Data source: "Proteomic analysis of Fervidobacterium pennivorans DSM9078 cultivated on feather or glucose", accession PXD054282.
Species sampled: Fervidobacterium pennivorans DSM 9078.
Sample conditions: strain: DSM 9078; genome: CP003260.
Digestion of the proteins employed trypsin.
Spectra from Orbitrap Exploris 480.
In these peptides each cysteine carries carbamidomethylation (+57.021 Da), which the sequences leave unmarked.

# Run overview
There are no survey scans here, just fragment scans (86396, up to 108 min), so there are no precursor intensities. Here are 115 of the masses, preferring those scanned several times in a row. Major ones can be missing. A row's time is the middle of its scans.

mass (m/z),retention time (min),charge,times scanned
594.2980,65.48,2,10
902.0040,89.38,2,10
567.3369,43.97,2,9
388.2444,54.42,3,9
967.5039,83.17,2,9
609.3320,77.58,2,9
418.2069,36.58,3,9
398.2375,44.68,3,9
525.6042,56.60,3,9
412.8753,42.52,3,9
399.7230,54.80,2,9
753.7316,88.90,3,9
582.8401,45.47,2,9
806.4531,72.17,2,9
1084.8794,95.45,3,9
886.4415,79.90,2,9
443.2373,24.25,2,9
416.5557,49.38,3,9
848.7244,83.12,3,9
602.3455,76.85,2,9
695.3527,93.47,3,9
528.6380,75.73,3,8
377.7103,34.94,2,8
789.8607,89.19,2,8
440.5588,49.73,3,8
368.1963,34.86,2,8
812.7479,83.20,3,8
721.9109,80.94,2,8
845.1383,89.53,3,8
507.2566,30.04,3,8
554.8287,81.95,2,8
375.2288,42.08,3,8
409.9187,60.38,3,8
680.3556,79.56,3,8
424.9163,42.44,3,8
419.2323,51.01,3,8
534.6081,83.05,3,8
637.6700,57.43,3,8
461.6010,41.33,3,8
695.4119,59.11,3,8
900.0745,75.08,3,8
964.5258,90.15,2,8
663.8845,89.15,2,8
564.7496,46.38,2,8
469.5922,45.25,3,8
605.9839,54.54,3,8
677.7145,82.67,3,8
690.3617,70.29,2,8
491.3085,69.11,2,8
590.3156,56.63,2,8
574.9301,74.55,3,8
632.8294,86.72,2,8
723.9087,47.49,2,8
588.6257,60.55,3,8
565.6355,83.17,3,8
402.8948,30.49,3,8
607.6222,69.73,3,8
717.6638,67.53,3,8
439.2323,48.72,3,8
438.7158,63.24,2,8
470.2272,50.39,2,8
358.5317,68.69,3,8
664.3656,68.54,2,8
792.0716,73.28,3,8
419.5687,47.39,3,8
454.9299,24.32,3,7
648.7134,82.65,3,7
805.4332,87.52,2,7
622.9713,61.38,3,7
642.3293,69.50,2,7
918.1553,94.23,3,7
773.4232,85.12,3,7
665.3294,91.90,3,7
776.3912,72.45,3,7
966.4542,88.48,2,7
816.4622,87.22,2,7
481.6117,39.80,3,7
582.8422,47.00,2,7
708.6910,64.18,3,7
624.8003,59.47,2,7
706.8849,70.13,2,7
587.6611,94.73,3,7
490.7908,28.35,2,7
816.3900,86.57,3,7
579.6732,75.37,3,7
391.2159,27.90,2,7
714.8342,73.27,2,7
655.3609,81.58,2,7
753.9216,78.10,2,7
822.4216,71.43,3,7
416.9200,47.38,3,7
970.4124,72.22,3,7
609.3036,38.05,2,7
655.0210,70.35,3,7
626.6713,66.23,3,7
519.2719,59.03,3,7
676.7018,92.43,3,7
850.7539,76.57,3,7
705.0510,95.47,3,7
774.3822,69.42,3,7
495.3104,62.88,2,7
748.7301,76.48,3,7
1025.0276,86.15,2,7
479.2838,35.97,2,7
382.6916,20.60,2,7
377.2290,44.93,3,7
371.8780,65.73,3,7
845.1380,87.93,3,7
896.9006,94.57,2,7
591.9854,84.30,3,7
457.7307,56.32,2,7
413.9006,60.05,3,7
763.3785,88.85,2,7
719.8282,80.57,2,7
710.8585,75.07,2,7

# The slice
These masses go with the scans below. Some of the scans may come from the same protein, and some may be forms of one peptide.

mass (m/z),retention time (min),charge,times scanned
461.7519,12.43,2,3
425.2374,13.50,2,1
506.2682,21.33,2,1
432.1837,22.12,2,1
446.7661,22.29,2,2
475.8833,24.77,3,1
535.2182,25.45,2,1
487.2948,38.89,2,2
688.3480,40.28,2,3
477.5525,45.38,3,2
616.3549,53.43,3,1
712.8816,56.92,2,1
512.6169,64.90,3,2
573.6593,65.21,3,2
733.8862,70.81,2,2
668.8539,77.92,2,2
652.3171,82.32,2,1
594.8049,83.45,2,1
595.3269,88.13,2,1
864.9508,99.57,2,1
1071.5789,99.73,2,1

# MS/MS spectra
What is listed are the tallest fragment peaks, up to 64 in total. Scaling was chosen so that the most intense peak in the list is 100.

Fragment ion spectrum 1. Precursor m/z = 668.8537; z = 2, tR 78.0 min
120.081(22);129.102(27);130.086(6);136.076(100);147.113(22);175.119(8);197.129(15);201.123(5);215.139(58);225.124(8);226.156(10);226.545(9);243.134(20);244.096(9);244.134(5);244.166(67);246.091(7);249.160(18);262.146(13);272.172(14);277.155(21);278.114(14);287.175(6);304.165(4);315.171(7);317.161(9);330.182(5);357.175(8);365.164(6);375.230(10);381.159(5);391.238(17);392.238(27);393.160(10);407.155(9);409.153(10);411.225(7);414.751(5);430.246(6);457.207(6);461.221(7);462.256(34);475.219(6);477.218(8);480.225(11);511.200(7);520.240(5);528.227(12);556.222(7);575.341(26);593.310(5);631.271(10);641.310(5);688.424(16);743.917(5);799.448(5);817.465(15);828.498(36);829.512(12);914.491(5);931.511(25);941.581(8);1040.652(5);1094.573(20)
Top candidate: ELYNEIISLDK
Estimated probability: 0.50
Competing matches: ELYNEILSLDK (confidence 0.50)
Protein: nicotinate phosphoribosyltransferase (Ferpe_1087, H9UCE9)
Fragment annotation for the leading candidate: imm Y = 136.076 | a2 = 215.139 | y4 = 462.256 | y1-H2O = 129.102 | y5 = 575.341 | y8 = 931.511 | y1 = 147.113 | internal LY = 277.155 | y9 = 1094.573 | b2 = 243.134 | internal LY-CO = 249.160 | y6 = 688.424 | y7 = 817.465 | internal YN = 278.114 | b5-H2O = 631.271 | internal YNE = 407.155 | b2-H2O = 225.124 | internal NEI = 357.175 | y1-NH3 = 130.086 | internal IS = 201.123 | y8-NH3 = 914.491 | b4 = 520.240

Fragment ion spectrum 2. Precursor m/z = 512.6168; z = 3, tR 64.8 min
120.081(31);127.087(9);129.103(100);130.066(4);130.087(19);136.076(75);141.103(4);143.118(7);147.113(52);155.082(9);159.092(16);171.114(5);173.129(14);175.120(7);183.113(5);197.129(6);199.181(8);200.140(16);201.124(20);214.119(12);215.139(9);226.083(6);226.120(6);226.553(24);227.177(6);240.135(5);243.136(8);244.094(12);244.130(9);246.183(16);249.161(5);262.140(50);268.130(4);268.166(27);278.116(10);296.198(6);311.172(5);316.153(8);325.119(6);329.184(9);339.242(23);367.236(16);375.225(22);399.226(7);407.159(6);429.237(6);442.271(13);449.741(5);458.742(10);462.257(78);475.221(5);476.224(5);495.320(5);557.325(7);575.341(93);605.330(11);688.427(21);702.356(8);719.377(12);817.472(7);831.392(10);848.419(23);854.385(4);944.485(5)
Top candidate: AKELYNEIISLDK
Estimated probability: 0.50
Competing matches: AKELYNEILSLDK (confidence 0.50)
Protein: nicotinate phosphoribosyltransferase (Ferpe_1087, H9UCE9)
Fragment annotation for the leading candidate: y1-H2O = 129.103 | y5 = 575.341 | y4 = 462.257 | imm Y = 136.076 | y1 = 147.113 | y2 = 262.140 | b7 = 848.419 | y3 = 375.225 | y6 = 688.427 | internal IS = 201.124 | y1-NH3 = 130.087 | b2 = 200.140 | internal IS-CO = 173.129 | b4 = 442.271 | internal NE = 244.094 | b6 = 719.377 | b5 = 605.330 | b7-NH3 = 831.392 | internal YN = 278.116 | y2-H2O = 244.130 | internal EL-CO = 215.139 | b3 = 329.184 | internal II-CO = 199.181 | internal EL = 243.136 | b6-NH3 = 702.356 | internal SLD = 316.153 | y5-H2O = 557.325 | y7 = 817.472 | internal ISLD = 429.237 | internal NE-H2O = 226.083 | internal II = 227.177 | internal YNE = 407.159 | b2-NH3 = 183.113 | b3-H2O = 311.172 | b8-NH3 = 944.485

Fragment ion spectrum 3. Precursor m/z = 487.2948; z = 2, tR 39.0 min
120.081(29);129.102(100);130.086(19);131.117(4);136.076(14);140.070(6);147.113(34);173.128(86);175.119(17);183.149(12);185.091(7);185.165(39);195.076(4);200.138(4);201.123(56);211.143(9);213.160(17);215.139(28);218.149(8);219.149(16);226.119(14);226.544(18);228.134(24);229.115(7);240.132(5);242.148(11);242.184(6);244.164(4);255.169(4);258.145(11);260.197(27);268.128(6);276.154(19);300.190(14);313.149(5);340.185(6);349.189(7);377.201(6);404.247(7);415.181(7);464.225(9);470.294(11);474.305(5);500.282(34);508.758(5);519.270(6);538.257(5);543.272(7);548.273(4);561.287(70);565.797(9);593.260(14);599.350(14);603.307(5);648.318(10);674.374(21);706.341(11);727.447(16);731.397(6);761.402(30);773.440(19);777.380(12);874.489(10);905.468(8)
Top candidate: VFKVPIDR
Estimated probability: 0.90
Protein: nicotinate phosphoribosyltransferase (Ferpe_1087, H9UCE9)
Fragment annotation: y4 = 500.282 | imm F = 120.081 | y1 = 175.119 | a2 = 219.149 | y6 = 727.447 | y5 = 599.350 | b4 = 474.305
Probably mixed in: QTTPQKAIEDMAK (3+), giving y1 = 147.113 | y2 = 218.149 | y3 = 349.189 | y5 = 593.260 | y6 = 706.341 | y7 = 777.380 | y8 = 905.468

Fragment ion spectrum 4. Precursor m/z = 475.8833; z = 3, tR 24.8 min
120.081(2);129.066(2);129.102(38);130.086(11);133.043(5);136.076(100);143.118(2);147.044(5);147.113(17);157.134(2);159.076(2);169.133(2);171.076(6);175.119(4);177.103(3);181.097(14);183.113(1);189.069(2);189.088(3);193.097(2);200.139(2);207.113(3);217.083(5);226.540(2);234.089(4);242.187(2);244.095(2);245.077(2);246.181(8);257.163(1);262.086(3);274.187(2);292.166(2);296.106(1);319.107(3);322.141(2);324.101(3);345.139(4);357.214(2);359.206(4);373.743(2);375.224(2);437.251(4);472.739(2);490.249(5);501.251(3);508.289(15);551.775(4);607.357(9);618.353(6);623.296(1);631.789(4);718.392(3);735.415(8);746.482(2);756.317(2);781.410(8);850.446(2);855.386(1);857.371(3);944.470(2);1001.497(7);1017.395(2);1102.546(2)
Top candidate: YCTGYYKDEVK
Estimated probability: 0.99
Protein: nicotinate phosphoribosyltransferase (Ferpe_1087, H9UCE9)
Fragment annotation: imm Y = 136.076 | y1-H2O = 129.102 | y1 = 147.113 | y1-NH3 = 130.086 | y6 = 781.410 | y2 = 246.181 | y8 = 1001.497 | imm C(cam) = 133.043 | y4 = 490.249 | internal CT-CO = 234.089 | y9 2+ = 551.775 | y10 2+ = 631.789 | internal CT = 262.086 | internal CTG = 319.107 | b2 = 324.101 | y8 2+ = 501.251 | y7 = 944.470 | internal TGY = 322.141 | y3-H2O = 357.214 | internal YK = 292.166 | internal DE = 245.077 | internal TG = 159.076 | y9 = 1102.546 | y3 = 375.224 | y7 2+ = 472.739 | a2 = 296.106
Probably mixed in: TDQVAYVR (2+), giving y1 = 175.119 | b2 = 217.083 | y2 = 274.187 | b3 = 345.139 | y3 = 437.251 | y4 = 508.289 | y5 = 607.357 | y6 = 735.415 | y7 = 850.446

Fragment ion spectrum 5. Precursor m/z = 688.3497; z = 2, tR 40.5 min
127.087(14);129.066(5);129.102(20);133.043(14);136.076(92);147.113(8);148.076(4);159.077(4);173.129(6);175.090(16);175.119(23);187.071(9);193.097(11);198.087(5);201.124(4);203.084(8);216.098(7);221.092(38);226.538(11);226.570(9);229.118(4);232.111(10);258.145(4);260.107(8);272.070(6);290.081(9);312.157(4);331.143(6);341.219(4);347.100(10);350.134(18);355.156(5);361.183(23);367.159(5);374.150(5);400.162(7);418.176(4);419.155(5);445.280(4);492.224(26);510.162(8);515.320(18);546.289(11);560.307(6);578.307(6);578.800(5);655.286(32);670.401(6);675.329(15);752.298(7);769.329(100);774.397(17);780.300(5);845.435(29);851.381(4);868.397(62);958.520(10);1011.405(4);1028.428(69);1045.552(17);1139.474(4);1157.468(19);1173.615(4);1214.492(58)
Top candidate: AMQSLAVEGNVEK
Estimated probability: 0.99
Protein: nicotinate phosphoribosyltransferase (Ferpe_1087, H9UCE9)
Fragment annotation: y8 = 845.435 | y1-H2O = 129.102 | y10 = 1045.552 | y7 = 774.397 | a2 = 175.090 | y6 = 675.329 | y5 = 546.289 | y9 = 958.520 | y1 = 147.113 | b2 = 203.084 | b4-H2O = 400.162 | b3 = 331.143 | y11-H2O 2+ = 578.307 | y11-NH3 2+ = 578.800 | b4 = 418.176 | y2-H2O = 258.145 | y11 = 1173.615
Probably mixed in: YGECVNYMGER (2+), giving y1 = 175.119 | b2 = 221.092 | b3 = 350.134 | y3 = 361.183 | y4 = 492.224 | b4 = 510.162 | y5 = 655.286 | y6 = 769.329 | y7 = 868.397 | y8 = 1028.428 | y9 = 1157.468 | y10 = 1214.492

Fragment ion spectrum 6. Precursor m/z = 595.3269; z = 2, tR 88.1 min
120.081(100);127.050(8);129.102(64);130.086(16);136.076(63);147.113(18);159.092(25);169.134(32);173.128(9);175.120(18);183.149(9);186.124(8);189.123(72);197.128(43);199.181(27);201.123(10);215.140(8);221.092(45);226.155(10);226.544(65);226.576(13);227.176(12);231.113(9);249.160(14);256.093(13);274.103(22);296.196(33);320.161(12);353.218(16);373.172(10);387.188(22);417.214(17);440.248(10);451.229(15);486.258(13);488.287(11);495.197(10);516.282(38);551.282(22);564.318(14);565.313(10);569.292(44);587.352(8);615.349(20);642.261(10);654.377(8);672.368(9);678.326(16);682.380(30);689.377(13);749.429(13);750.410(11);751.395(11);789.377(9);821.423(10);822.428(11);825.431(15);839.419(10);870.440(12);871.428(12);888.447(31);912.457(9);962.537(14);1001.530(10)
Top candidate: YGVPVVGSEIIG
Estimated probability: 0.99
Protein: glutamate formimidoyltransferase (Ferpe_1011, H9UC77)
Fragment annotation: y2 = 189.123 | imm Y = 136.076 | b2 = 221.092 | internal PVVGSE = 569.292 | b5 = 516.282 | internal VPV = 296.196 | b9 = 888.447 | internal GSE = 274.103 | internal GSEI = 387.188 | b6 = 615.349 | b4 = 417.214 | internal GVPV = 353.218 | internal GSE-H2O = 256.093 | b9-H2O = 870.440 | b3 = 320.161 | a5 = 488.287 | b10 = 1001.530 | internal VGSE = 373.172 | internal PVVGS = 440.248 | b7 = 672.368 | a6 = 587.352

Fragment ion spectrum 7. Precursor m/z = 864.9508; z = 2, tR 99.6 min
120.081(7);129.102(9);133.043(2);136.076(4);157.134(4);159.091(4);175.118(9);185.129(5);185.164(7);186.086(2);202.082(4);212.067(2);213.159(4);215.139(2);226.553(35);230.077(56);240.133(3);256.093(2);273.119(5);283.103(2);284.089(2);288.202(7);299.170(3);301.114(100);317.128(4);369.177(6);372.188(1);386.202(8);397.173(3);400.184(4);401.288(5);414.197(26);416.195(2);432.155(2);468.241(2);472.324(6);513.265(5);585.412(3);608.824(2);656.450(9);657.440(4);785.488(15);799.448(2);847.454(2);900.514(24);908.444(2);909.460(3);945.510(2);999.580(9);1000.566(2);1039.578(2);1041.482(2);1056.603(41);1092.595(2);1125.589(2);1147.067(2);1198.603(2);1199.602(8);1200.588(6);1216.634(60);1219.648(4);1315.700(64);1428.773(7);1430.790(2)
Top candidate: DNAIVCGVDEALAILR
Estimated probability: 0.99
Protein: nicotinate phosphoribosyltransferase (Ferpe_1087, H9UCE9)
Fragment annotation: b3 = 301.114 | y12 = 1315.700 | y11 = 1216.634 | b2 = 230.077 | y10 = 1056.603 | b4 = 414.197 | y8 = 900.514 | y7 = 785.488 | y6 = 656.450 | y1 = 175.118 | y9 = 999.580 | y11-NH3 = 1199.602 | a4 = 386.202 | y13 = 1428.773 | y2 = 288.202 | internal IV-CO = 185.164 | y4 = 472.324 | y3 = 401.288 | internal AI = 185.129 | b5 = 513.265 | a3 = 273.119 | internal VCG = 317.128 | internal IV = 213.159 | internal AI-CO = 157.134 | a2 = 202.082 | b4-NH3 = 397.173 | y5 = 585.412 | internal NAI = 299.170 | y11 2+ = 608.824 | internal CGVD = 432.155 | b3-H2O = 283.103 | b3-NH3 = 284.089 | y10-NH3 = 1039.578 | b2-H2O = 212.067 | imm C(cam) = 133.043 | internal VCGV = 416.195 | internal NA = 186.086

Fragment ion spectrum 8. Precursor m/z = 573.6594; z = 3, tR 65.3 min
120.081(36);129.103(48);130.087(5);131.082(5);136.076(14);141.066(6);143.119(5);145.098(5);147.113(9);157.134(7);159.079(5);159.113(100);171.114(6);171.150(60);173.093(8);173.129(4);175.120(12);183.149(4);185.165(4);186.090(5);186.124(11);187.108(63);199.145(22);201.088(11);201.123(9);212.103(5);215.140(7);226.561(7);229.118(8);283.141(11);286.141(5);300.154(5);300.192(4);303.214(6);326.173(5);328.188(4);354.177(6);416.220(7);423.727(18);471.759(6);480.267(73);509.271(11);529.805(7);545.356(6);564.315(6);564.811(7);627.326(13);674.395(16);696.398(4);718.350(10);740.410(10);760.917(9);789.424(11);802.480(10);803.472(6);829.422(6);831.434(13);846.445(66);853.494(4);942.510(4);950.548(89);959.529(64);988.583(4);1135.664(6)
Top candidate: VVEAANGKPILFFSAR
Estimated probability: 0.99
Protein: nicotinate phosphoribosyltransferase (Ferpe_1087, H9UCE9)
Fragment annotation: y8 = 950.548 | a2 = 171.150 | imm F = 120.081 | b2 = 199.145 | y5 = 627.326 | y1 = 175.120 | y6 = 740.410 | y14 2+ = 760.917 | y10 = 1135.664 | internal VEA = 300.154 | a3 = 300.192 | y7 = 853.494 | y13 2+ = 696.398 | b3 = 328.188

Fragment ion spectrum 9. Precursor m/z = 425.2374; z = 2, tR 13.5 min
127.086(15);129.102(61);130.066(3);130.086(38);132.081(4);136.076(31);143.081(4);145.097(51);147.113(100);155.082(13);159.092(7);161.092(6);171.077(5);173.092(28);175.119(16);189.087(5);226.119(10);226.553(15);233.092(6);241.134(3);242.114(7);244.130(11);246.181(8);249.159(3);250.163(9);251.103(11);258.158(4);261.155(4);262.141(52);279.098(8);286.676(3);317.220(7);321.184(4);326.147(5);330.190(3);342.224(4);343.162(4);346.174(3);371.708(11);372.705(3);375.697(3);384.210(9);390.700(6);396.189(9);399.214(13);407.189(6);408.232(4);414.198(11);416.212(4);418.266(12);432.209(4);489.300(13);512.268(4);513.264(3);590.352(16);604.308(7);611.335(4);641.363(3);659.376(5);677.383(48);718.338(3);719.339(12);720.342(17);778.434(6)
Top candidate: ATSTATAVK
Estimated probability: 0.99
Protein: nicotinate phosphoribosyltransferase (Ferpe_1087, H9UCE9)
Fragment annotation: y1 = 147.113 | y1-H2O = 129.102 | a2 = 145.097 | y7 = 677.383 | y1-NH3 = 130.086 | b2 = 173.092 | y6 = 590.352 | b2-H2O = 155.082 | y5 = 489.300 | y4 = 418.266 | b5-H2O = 414.198 | internal ATA = 244.130 | internal ATA-H2O = 226.119 | y2 = 246.181 | b3-H2O = 242.114 | y3 = 317.220 | y8 = 778.434 | internal TS-CO = 161.092 | internal TS-H2O = 171.077 | internal TS = 189.087 | y7-H2O = 659.376 | b5 = 432.209 | b4-H2O = 343.162 | y6-H2O 2+ = 286.676 | y7-H2O 2+ = 330.190

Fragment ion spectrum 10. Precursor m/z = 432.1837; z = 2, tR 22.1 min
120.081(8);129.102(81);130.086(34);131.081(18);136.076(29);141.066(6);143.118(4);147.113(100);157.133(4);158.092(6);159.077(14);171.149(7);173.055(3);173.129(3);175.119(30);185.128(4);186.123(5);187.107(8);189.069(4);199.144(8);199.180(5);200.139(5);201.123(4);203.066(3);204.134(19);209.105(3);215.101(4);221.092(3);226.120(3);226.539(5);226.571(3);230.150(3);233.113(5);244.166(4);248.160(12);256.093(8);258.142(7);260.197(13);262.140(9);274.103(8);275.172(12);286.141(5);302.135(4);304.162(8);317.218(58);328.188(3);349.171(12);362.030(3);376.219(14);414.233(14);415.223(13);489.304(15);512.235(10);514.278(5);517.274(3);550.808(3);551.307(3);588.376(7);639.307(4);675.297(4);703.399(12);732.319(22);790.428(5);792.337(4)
Top candidate: MGYYSDK
Estimated probability: 0.95
Protein: nicotinate phosphoribosyltransferase (Ferpe_1087, H9UCE9)
Fragment annotation: y1 = 147.113 | y1-H2O = 129.102 | y1-NH3 = 130.086 | imm Y = 136.076 | y6 = 732.319 | y3 = 349.171 | y4 = 512.235 | y2 = 262.140 | b2 = 189.069 | y5 = 675.297

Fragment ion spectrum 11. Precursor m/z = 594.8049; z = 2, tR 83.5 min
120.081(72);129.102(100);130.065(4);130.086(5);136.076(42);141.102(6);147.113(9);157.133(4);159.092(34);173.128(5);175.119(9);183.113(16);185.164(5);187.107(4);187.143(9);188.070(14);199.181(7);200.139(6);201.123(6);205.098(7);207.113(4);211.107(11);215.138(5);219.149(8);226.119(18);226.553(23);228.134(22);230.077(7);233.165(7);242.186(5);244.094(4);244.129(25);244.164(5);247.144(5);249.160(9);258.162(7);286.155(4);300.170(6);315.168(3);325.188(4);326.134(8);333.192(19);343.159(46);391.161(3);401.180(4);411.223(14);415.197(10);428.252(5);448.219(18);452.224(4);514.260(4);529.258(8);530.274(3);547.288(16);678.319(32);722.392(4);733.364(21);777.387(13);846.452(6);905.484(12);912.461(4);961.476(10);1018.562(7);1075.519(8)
Top candidate: LNDLWVDKW
Estimated probability: 0.99
Protein: nicotinate phosphoribosyltransferase (Ferpe_1087, H9UCE9)
Fragment annotation: b3 = 343.159 | imm W = 159.092 | b2 = 228.134 | y5 = 733.364 | y2 = 333.192 | y3 = 448.219 | y4 = 547.288 | b2-NH3 = 211.107 | internal DLW = 415.197 | y7 = 961.476 | b3-NH3 = 326.134 | y8-H2O 2+ = 529.258 | y8 = 1075.519 | y1 = 205.098 | y6 = 846.452 | a2 = 200.139 | internal WVD = 401.180 | a3 = 315.168

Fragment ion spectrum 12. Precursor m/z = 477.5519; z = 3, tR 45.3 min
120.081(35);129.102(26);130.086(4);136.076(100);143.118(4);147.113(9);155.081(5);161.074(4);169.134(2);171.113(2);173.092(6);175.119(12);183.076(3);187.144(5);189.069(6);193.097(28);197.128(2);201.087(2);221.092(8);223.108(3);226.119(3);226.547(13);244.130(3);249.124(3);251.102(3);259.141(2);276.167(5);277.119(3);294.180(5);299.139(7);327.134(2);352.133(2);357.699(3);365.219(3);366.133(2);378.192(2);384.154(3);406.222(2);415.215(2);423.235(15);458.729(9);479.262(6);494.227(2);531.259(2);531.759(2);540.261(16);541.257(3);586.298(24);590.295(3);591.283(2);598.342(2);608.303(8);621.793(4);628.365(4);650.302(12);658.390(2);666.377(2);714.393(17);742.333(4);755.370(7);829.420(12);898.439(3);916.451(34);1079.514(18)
Compared with scan 10, this peptide measures about 567.28 Da heavier. Shared peaks include scan 10's b2. Moved by the same mass: scan 10's y1 to 714.393 (y5 here), y2 to 829.420 (y6 here), y3 to 916.451 (y7 here), y4 to 1079.514 (y8 here).
Top candidate: MGYYSDKYFTR
Estimated probability: 0.99
Protein: nicotinate phosphoribosyltransferase (Ferpe_1087, H9UCE9)
Fragment annotation: imm Y = 136.076 | imm F = 120.081 | y7 = 916.451 | internal GY-CO = 193.097 | y4 = 586.298 | y8 = 1079.514 | y5 = 714.393 | y8 2+ = 540.261 | y3 = 423.235 | y10 2+ = 650.302 | y6 = 829.420 | y1 = 175.119 | y7 2+ = 458.729 | internal GY = 221.092 | internal YY-CO = 299.139 | b2 = 189.069 | y2 = 276.167 | y9 2+ = 621.793 | a2 = 161.074 | internal YS-CO = 223.108 | y7-H2O = 898.439 | internal FT = 249.124 | internal DK = 244.130 | internal YS = 251.102 | y5 2+ = 357.699 | internal GYY = 384.154 | y6 2+ = 415.215 | y8-H2O 2+ isotope = 531.759 | internal YY = 327.134 | y8-H2O 2+ = 531.259 | y2-NH3 = 259.141 | internal YSDK = 494.227 | b3 = 352.133
Probably mixed in: EAFENAFK (2+), giving y1 = 147.113 | b2 = 201.087 | y2 = 294.180 | y3 = 365.219 | y4 = 479.262 | y5 = 608.303 | y6 = 755.370

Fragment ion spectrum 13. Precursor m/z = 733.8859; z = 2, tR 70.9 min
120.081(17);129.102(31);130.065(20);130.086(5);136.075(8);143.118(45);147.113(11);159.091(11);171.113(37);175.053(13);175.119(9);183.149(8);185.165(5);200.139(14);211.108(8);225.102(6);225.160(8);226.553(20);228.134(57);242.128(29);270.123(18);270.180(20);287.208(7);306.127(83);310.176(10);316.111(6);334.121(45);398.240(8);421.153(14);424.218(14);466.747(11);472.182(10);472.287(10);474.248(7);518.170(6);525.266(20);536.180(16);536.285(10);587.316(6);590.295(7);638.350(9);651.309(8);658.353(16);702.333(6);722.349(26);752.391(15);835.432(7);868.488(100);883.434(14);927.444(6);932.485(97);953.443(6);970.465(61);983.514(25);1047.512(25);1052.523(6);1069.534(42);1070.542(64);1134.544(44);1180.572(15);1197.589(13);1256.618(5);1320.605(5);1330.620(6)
Top candidate: GIVQVSMNLTNYK
Estimated probability: 0.99
Protein: glutamate formimidoyltransferase (Ferpe_1011, H9UC77)
Fragment annotation: y8 = 970.465 | a2 = 143.118 | y9 = 1069.534 | b2 = 171.113 | y1-H2O = 129.102 | b3 = 270.180 | y4 = 525.266 | y6 = 752.391 | y10-NH3 = 1180.572 | y3 = 424.218 | y7 = 883.434 | y10 = 1197.589 | y1 = 147.113 | y2 = 310.176 | y5 = 638.350 | imm Y = 136.075 | b4 = 398.240 | y10-H2O 2+ = 590.295 | y8-NH3 = 953.443 | y1-NH3 = 130.086
Probably mixed in: M(+15.99)WSDPIADM(+15.99)LTR (2+), giving y1 = 175.119 | b2 = 334.121 | b3 = 421.153 | b4 = 536.180 | y4 = 536.285 | y5 = 651.309 | y6 = 722.349 | y7 = 835.432 | y8 = 932.485 | y9 = 1047.512 | y10 = 1134.544

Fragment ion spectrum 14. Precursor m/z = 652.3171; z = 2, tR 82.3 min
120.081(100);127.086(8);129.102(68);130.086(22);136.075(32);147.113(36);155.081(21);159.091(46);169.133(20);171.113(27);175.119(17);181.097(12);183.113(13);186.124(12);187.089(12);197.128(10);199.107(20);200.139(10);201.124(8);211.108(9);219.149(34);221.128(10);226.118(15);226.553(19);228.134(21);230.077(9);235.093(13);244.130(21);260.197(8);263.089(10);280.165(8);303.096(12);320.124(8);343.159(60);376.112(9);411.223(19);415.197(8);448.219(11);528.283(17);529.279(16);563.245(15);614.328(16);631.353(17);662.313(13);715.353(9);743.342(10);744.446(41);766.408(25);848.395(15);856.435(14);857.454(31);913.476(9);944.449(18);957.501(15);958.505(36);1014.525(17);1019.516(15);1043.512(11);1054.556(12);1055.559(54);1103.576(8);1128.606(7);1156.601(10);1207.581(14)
Against scan 11, this peptide measures about 115.02 Da heavier. Shared peaks include that scan's b2 and b3. Shifted by that mass: scan 11's y1 to 320.124 (y2 here), y2 to 448.219 (y3 here), y3 to 563.245 (y4 here), y4 to 662.313 (y5 here), y5 to 848.395 (y6 here).
Top candidate: LNDLWVDKWD
Estimated probability: 0.99
Protein: nicotinate phosphoribosyltransferase (Ferpe_1087, H9UCE9)
Fragment annotation: b3 = 343.159 | imm W = 159.091 | b2 = 228.134 | y7-NH3 = 944.449 | y6 = 848.395 | y4 = 563.245 | y5 = 662.313 | y3 = 448.219 | a2 = 200.139 | b2-NH3 = 211.108 | y2 = 320.124

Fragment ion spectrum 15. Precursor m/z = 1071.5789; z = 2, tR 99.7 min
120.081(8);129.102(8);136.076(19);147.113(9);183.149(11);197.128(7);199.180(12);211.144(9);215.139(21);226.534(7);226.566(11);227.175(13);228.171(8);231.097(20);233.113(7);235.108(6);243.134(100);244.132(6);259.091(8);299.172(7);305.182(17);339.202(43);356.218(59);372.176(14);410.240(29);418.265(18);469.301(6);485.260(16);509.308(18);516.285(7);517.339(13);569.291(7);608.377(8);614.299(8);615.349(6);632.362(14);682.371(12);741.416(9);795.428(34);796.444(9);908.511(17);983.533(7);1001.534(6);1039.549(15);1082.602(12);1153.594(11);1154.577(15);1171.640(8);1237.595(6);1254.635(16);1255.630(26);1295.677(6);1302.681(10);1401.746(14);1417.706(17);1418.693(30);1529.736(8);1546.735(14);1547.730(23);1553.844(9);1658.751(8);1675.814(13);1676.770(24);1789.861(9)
Compared with scan 6, the neutral mass is about 952.50 Da heavier. The peaks in common include scan 6's b5, b6 and b10.
Top candidate: YGVPVVGSEIIGMVPLQAVVD
Estimated probability: 0.90
Protein: glutamate formimidoyltransferase (Ferpe_1011, H9UC77)
Fragment annotation: imm Y = 136.076 | b14 = 1401.746 | b13 = 1302.681 | y7 = 741.416 | b12 = 1171.640 | b5 = 516.285 | y2 = 233.113 | b10 = 1001.534 | b6 = 615.349

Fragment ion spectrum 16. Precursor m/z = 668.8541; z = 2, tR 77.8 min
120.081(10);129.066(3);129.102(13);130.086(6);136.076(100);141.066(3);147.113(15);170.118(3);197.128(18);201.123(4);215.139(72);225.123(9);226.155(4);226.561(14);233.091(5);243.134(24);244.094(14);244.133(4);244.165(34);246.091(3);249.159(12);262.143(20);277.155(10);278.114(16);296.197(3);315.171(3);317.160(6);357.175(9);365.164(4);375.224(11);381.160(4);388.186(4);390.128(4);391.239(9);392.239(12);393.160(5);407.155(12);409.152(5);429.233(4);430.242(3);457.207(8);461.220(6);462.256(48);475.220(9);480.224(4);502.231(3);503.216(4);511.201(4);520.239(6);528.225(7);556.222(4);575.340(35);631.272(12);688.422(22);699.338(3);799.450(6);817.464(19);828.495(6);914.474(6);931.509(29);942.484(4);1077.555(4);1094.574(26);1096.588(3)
Top candidate: ELYNEIISLDK
Estimated probability: 0.50
Competing matches: ELYNEILSLDK (confidence 0.50)
Protein: nicotinate phosphoribosyltransferase (Ferpe_1087, H9UCE9)
Fragment annotation for the leading candidate: imm Y = 136.076 | a2 = 215.139 | y4 = 462.256 | y5 = 575.340 | y8 = 931.509 | y9 = 1094.574 | b2 = 243.134 | y6 = 688.422 | y2 = 262.143 | y7 = 817.464 | internal YN = 278.114 | y1 = 147.113 | internal NE = 244.094 | y1-H2O = 129.102 | b5-H2O = 631.272 | internal LY-CO = 249.159 | internal YNE = 407.155 | y3 = 375.224 | internal LY = 277.155 | internal NEI = 357.175 | b2-H2O = 225.123 | b4 = 520.239 | y1-NH3 = 130.086 | y8-NH3 = 914.474 | y7-H2O = 799.450 | b3-H2O = 388.186 | internal IS = 201.123 | internal ISLD = 429.233 | b4-NH3 = 503.216 | y9-NH3 = 1077.555 | b4-H2O = 502.231

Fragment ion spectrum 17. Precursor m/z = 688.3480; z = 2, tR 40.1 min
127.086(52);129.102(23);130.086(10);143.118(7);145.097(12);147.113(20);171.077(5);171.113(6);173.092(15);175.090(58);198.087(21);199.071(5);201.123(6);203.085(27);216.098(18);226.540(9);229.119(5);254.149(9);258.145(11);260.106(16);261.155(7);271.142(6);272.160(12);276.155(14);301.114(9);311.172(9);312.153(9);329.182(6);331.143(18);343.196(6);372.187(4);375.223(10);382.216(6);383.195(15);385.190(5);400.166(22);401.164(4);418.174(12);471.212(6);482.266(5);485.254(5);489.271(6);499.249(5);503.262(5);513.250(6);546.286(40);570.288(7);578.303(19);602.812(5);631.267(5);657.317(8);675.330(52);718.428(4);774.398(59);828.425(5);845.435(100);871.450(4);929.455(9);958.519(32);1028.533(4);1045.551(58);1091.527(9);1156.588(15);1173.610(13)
Same precursor as scan 5 and at about the same time. Shared peaks include scan 5's y1, y5, y6, y7, y8, y9, y10 and y11.
Top candidate: AMQSLAVEGNVEK
Estimated probability: 0.99
Protein: nicotinate phosphoribosyltransferase (Ferpe_1087, H9UCE9)
Fragment annotation: y8 = 845.435 | y7 = 774.398 | y10 = 1045.551 | a2 = 175.090 | y6 = 675.330 | y5 = 546.286 | y9 = 958.519 | b2 = 203.085 | y1-H2O = 129.102 | b4-H2O = 400.166 | internal QS-H2O = 198.087 | y1 = 147.113 | y11-H2O 2+ = 578.303 | internal QS = 216.098 | b3 = 331.143 | internal MQ = 260.106 | y11-NH3 = 1156.588 | y2 = 276.155 | y11 = 1173.610 | b4 = 418.174 | internal SLA = 272.160 | y2-H2O = 258.145 | y3 = 375.223 | y1-NH3 = 130.086 | internal SLA-H2O = 254.149 | internal QSL-H2O = 311.172 | internal EGN = 301.114 | y6-H2O = 657.317 | internal AV-CO = 143.118 | internal SL = 201.123 | internal QSL = 329.182 | internal AV = 171.113 | internal GNV = 271.142 | y4 = 489.271 | b5-H2O = 513.250 | internal VE = 229.119 | y10-NH3 = 1028.533

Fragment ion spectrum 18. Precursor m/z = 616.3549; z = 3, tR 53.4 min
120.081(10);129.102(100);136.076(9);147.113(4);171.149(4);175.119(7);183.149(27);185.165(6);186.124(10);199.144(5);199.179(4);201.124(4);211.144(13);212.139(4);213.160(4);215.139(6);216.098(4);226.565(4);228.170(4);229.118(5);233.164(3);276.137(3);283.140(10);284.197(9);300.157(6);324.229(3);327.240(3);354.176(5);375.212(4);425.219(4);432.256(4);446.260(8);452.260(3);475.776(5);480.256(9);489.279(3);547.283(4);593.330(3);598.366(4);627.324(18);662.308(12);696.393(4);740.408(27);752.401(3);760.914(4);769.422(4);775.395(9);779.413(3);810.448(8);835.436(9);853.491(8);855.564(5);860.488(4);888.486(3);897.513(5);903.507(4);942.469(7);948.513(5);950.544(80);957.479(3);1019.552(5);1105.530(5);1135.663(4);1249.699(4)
Compared with scan 8, the neutral mass is about 128.09 Da heavier. The peaks in common include that scan's y1, y5, y6, y7, y8, y10, y13 2+ and y14 2+. Moved by the same mass: scan 8's b2 to 327.240 (b3 here).
Top candidate: KVVEAANGKPILFFSAR
Estimated probability: 0.99
Protein: nicotinate phosphoribosyltransferase (Ferpe_1087, H9UCE9)
Fragment annotation: y8 = 950.544 | y6 = 740.408 | y5 = 627.324 | b2-NH3 = 211.144 | imm F = 120.081 | y4 = 480.256 | y7 = 853.491 | y15 2+ = 810.448 | y1 = 175.119 | internal VEA = 300.157 | y8 2+ = 475.776 | b9 = 897.513 | b8 = 769.422 | y11 = 1249.699 | y14 2+ = 760.914 | y10 = 1135.663 | y13 2+ = 696.393 | b2 = 228.170 | b3 = 327.240 | internal PIL = 324.229
Probably mixed in: SEKHIYAQIIDDTVGR (3+), giving y4 = 432.256 | y5 = 547.283 | y6 = 662.308 | y7 = 775.395 | b8 = 957.479

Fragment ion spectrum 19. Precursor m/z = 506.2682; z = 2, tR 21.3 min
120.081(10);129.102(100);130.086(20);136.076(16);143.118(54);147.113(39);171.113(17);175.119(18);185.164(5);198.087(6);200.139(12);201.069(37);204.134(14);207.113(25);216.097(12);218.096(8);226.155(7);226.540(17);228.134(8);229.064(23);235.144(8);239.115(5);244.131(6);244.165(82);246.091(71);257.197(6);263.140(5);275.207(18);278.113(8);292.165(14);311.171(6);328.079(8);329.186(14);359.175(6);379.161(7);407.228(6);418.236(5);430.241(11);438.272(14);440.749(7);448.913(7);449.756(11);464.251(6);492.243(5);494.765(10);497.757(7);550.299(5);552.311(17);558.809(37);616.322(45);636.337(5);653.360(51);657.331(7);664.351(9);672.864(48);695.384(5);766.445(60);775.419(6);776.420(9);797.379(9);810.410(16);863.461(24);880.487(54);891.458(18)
Top candidate: MNLTNYKK
Estimated probability: 0.99
Protein: glutamate formimidoyltransferase (Ferpe_1011, H9UC77)
Fragment annotation: y1-H2O = 129.102 | b2 = 246.091 | y6 = 766.445 | y7 = 880.487 | y5 = 653.360 | y1 = 147.113 | y7-NH3 = 863.461 | b2-NH3 = 229.064 | y1-NH3 = 130.086 | y2 = 275.207 | y4 = 552.311 | imm Y = 136.076 | y3 = 438.272 | a2 = 218.096 | internal TNY = 379.161 | p-NH3 2+ = 497.757 | y7 2+ = 440.749 | b3 = 359.175 | y2-H2O = 257.197 | y5-NH3 = 636.337 | internal LTNY = 492.243

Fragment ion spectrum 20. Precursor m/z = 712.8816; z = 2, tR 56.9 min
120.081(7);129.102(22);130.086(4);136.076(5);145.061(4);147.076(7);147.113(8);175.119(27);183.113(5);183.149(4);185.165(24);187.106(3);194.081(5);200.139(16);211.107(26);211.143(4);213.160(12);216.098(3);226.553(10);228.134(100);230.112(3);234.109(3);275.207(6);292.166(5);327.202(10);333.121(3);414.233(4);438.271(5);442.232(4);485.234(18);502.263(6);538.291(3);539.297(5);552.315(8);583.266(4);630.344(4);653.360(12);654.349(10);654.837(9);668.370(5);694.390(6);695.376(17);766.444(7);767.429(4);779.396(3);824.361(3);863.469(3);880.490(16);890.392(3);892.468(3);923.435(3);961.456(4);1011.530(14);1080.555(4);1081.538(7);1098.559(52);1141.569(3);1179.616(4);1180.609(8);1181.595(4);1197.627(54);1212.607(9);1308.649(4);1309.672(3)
Against scan 19, the neutral mass is about 413.23 Da heavier. Recurring here: scan 19's y1, y2, y3, y4, y5, y6 and y7.
Top candidate: VQVSMNLTNYKK
Estimated probability: 0.99
Protein: glutamate formimidoyltransferase (Ferpe_1011, H9UC77)
Fragment annotation: b2 = 228.134 | y10 = 1197.627 | y9 = 1098.559 | b2-NH3 = 211.107 | y1-H2O = 129.102 | y7 = 880.490 | a2 = 200.139 | y8 = 1011.530 | y5 = 653.360 | b3 = 327.202 | y11-NH3 2+ = 654.837 | y4 = 552.315 | y10-NH3 = 1180.609 | y1 = 147.113 | y6 = 766.444 | y9-NH3 = 1081.538 | y2 = 275.207 | imm Y = 136.076 | y3 = 438.271 | internal YK = 292.166 | y10-H2O = 1179.616 | y1-NH3 = 130.086 | y9-H2O = 1080.555 | y11-NH3 = 1308.649 | b4 = 414.233 | internal VS = 187.106 | internal TN = 216.098 | internal SMN = 333.121

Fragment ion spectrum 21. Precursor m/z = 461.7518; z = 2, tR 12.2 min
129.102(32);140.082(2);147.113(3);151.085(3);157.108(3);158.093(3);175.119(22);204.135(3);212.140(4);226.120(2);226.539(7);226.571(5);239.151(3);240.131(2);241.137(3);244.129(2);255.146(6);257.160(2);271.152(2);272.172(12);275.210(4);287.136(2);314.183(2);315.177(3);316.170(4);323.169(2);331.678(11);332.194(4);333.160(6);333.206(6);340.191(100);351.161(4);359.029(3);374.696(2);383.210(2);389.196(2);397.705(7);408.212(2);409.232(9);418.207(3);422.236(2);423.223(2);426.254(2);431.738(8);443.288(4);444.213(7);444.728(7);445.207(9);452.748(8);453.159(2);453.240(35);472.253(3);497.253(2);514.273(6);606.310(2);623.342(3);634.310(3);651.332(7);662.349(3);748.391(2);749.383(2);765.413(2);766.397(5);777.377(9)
Top candidate: KDNRHPR
Estimated probability: 0.99
Protein: nicotinate phosphoribosyltransferase (Ferpe_1087, H9UCE9)
Fragment annotation: y5 2+ = 340.191 | p-NH3 2+ = 453.240 | y1 = 175.119 | y2 = 272.172 | y5-NH3 2+ = 331.678 | y3 = 409.232 | y6-NH3 = 777.377 | p-H2O 2+ = 452.748 | b5 = 651.332 | y6 2+ = 397.705 | y2-NH3 = 255.146 | b4 = 514.273 | y5-NH3 = 662.349 | y1-H2O = 157.108 | a5 = 623.342 | b5-NH3 = 634.310 | y1-NH3 = 158.093 | y6-NH3 2+ = 389.196 | internal NRH = 408.212 | b6 2+ = 374.696 | b2 = 244.129 | b4-NH3 = 497.253 | internal NR = 271.152 | b6 = 748.391 | b2-H2O = 226.120

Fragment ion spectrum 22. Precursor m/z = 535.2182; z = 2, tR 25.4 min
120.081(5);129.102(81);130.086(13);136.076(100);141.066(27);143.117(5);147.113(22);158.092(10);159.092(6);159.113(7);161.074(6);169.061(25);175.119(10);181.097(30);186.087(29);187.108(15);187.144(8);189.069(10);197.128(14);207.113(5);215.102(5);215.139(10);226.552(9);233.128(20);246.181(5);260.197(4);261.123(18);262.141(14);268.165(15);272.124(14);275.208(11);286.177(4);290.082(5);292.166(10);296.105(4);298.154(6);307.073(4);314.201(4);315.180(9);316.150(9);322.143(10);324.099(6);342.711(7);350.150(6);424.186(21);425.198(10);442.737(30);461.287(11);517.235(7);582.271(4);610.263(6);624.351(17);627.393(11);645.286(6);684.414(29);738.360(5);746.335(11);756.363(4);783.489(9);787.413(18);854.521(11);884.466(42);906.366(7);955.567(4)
Compared with scan 4, the neutral mass is about 356.21 Da lighter. Shared peaks include that scan's b2. Shifted by that mass: scan 4's y6 to 425.198 (y3 here), y8 to 645.286 (y5 here), y9 to 746.335 (y6 here).
Top candidate: YCTGYYKD
Estimated probability: 0.75
Protein: nicotinate phosphoribosyltransferase (Ferpe_1087, H9UCE9), if the peptide is right
Fragment annotation: imm Y = 136.076 | y2 = 262.141 | y6 = 746.335 | y3 = 425.198 | y7 = 906.366 | y5 = 645.286 | b2 = 324.099 | a2 = 296.105

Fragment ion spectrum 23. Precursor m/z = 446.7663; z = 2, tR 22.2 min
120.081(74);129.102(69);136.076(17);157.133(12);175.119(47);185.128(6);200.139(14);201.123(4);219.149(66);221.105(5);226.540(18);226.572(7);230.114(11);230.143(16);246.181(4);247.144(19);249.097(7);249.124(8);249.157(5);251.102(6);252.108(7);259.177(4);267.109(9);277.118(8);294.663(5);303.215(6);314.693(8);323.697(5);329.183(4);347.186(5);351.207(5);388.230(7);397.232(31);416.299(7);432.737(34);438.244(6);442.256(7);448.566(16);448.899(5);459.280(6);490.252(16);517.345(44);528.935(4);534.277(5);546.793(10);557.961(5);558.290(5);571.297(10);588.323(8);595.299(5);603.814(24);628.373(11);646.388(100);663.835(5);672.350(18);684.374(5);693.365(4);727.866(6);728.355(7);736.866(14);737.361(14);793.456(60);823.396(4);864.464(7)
Top candidate: VFETIKR
Estimated probability: 0.99
Protein: glutamate formimidoyltransferase (Ferpe_1011, H9UC77)
Fragment annotation: y5 = 646.388 | imm F = 120.081 | a2 = 219.149 | y6 = 793.456 | y1 = 175.119 | y4 = 517.345 | y6 2+ = 397.232 | b2 = 247.144 | y5-H2O = 628.373 | y5-H2O 2+ = 314.693 | internal FE-CO = 249.124 | internal FE = 277.118 | y6-H2O 2+ = 388.230 | y3 = 416.299 | y2 = 303.215 | y5 2+ = 323.697 | y4 2+ = 259.177

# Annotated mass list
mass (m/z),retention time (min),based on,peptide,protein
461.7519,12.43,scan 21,KDNRHPR,nicotinate phosphoribosyltransferase (H9UCE9)
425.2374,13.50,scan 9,ATSTATAVK,nicotinate phosphoribosyltransferase (H9UCE9)
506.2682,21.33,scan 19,MNLTNYKK,glutamate formimidoyltransferase (H9UC77)
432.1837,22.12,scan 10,MGYYSDK,nicotinate phosphoribosyltransferase (H9UCE9)
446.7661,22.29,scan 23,VFETIKR,glutamate formimidoyltransferase (H9UC77)
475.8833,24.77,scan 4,YCTGYYKDEVK,nicotinate phosphoribosyltransferase (H9UCE9)
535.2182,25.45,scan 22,YCTGYYKD (uncertain),"nicotinate phosphoribosyltransferase (H9UCE9), if the peptide is right"
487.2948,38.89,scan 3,VFKVPIDR,nicotinate phosphoribosyltransferase (H9UCE9)
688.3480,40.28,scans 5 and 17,AMQSLAVEGNVEK,nicotinate phosphoribosyltransferase (H9UCE9)
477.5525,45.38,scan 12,MGYYSDKYFTR,nicotinate phosphoribosyltransferase (H9UCE9)
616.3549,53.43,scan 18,KVVEAANGKPILFFSAR,nicotinate phosphoribosyltransferase (H9UCE9)
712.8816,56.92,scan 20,VQVSMNLTNYKK,glutamate formimidoyltransferase (H9UC77)
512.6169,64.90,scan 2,AKELYNEIISLDK (I or L uncertain),nicotinate phosphoribosyltransferase (H9UCE9)
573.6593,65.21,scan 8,VVEAANGKPILFFSAR,nicotinate phosphoribosyltransferase (H9UCE9)
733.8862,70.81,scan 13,GIVQVSMNLTNYK,glutamate formimidoyltransferase (H9UC77)
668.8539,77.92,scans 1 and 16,ELYNEIISLDK (I or L uncertain),nicotinate phosphoribosyltransferase (H9UCE9)
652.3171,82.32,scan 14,LNDLWVDKWD,nicotinate phosphoribosyltransferase (H9UCE9)
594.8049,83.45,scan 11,LNDLWVDKW,nicotinate phosphoribosyltransferase (H9UCE9)
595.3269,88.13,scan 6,YGVPVVGSEIIG,glutamate formimidoyltransferase (H9UC77)
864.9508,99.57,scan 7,DNAIVCGVDEALAILR,nicotinate phosphoribosyltransferase (H9UCE9)
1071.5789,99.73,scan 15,YGVPVVGSEIIGMVPLQAVVD,glutamate formimidoyltransferase (H9UC77)

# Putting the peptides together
- Scans 1, 2, 3, 4, 5, 7, 8, 9, 10, 11, 12, 14, 16, 17, 18 and 21: 14 peptides of nicotinate phosphoribosyltransferase (Ferpe_1087, H9UCE9). These scans cover residues 16-23, 26-36, 43-49, 58-110, 125-134 and 177-202 of its 438 residues. Scan 22 may belong here too.
- Scans 6, 13, 15, 19, 20 and 23: 6 peptides of glutamate formimidoyltransferase (Ferpe_1011, H9UC77). These scans cover residues 224-237, 243-249 and 254-274 of its 304 residues.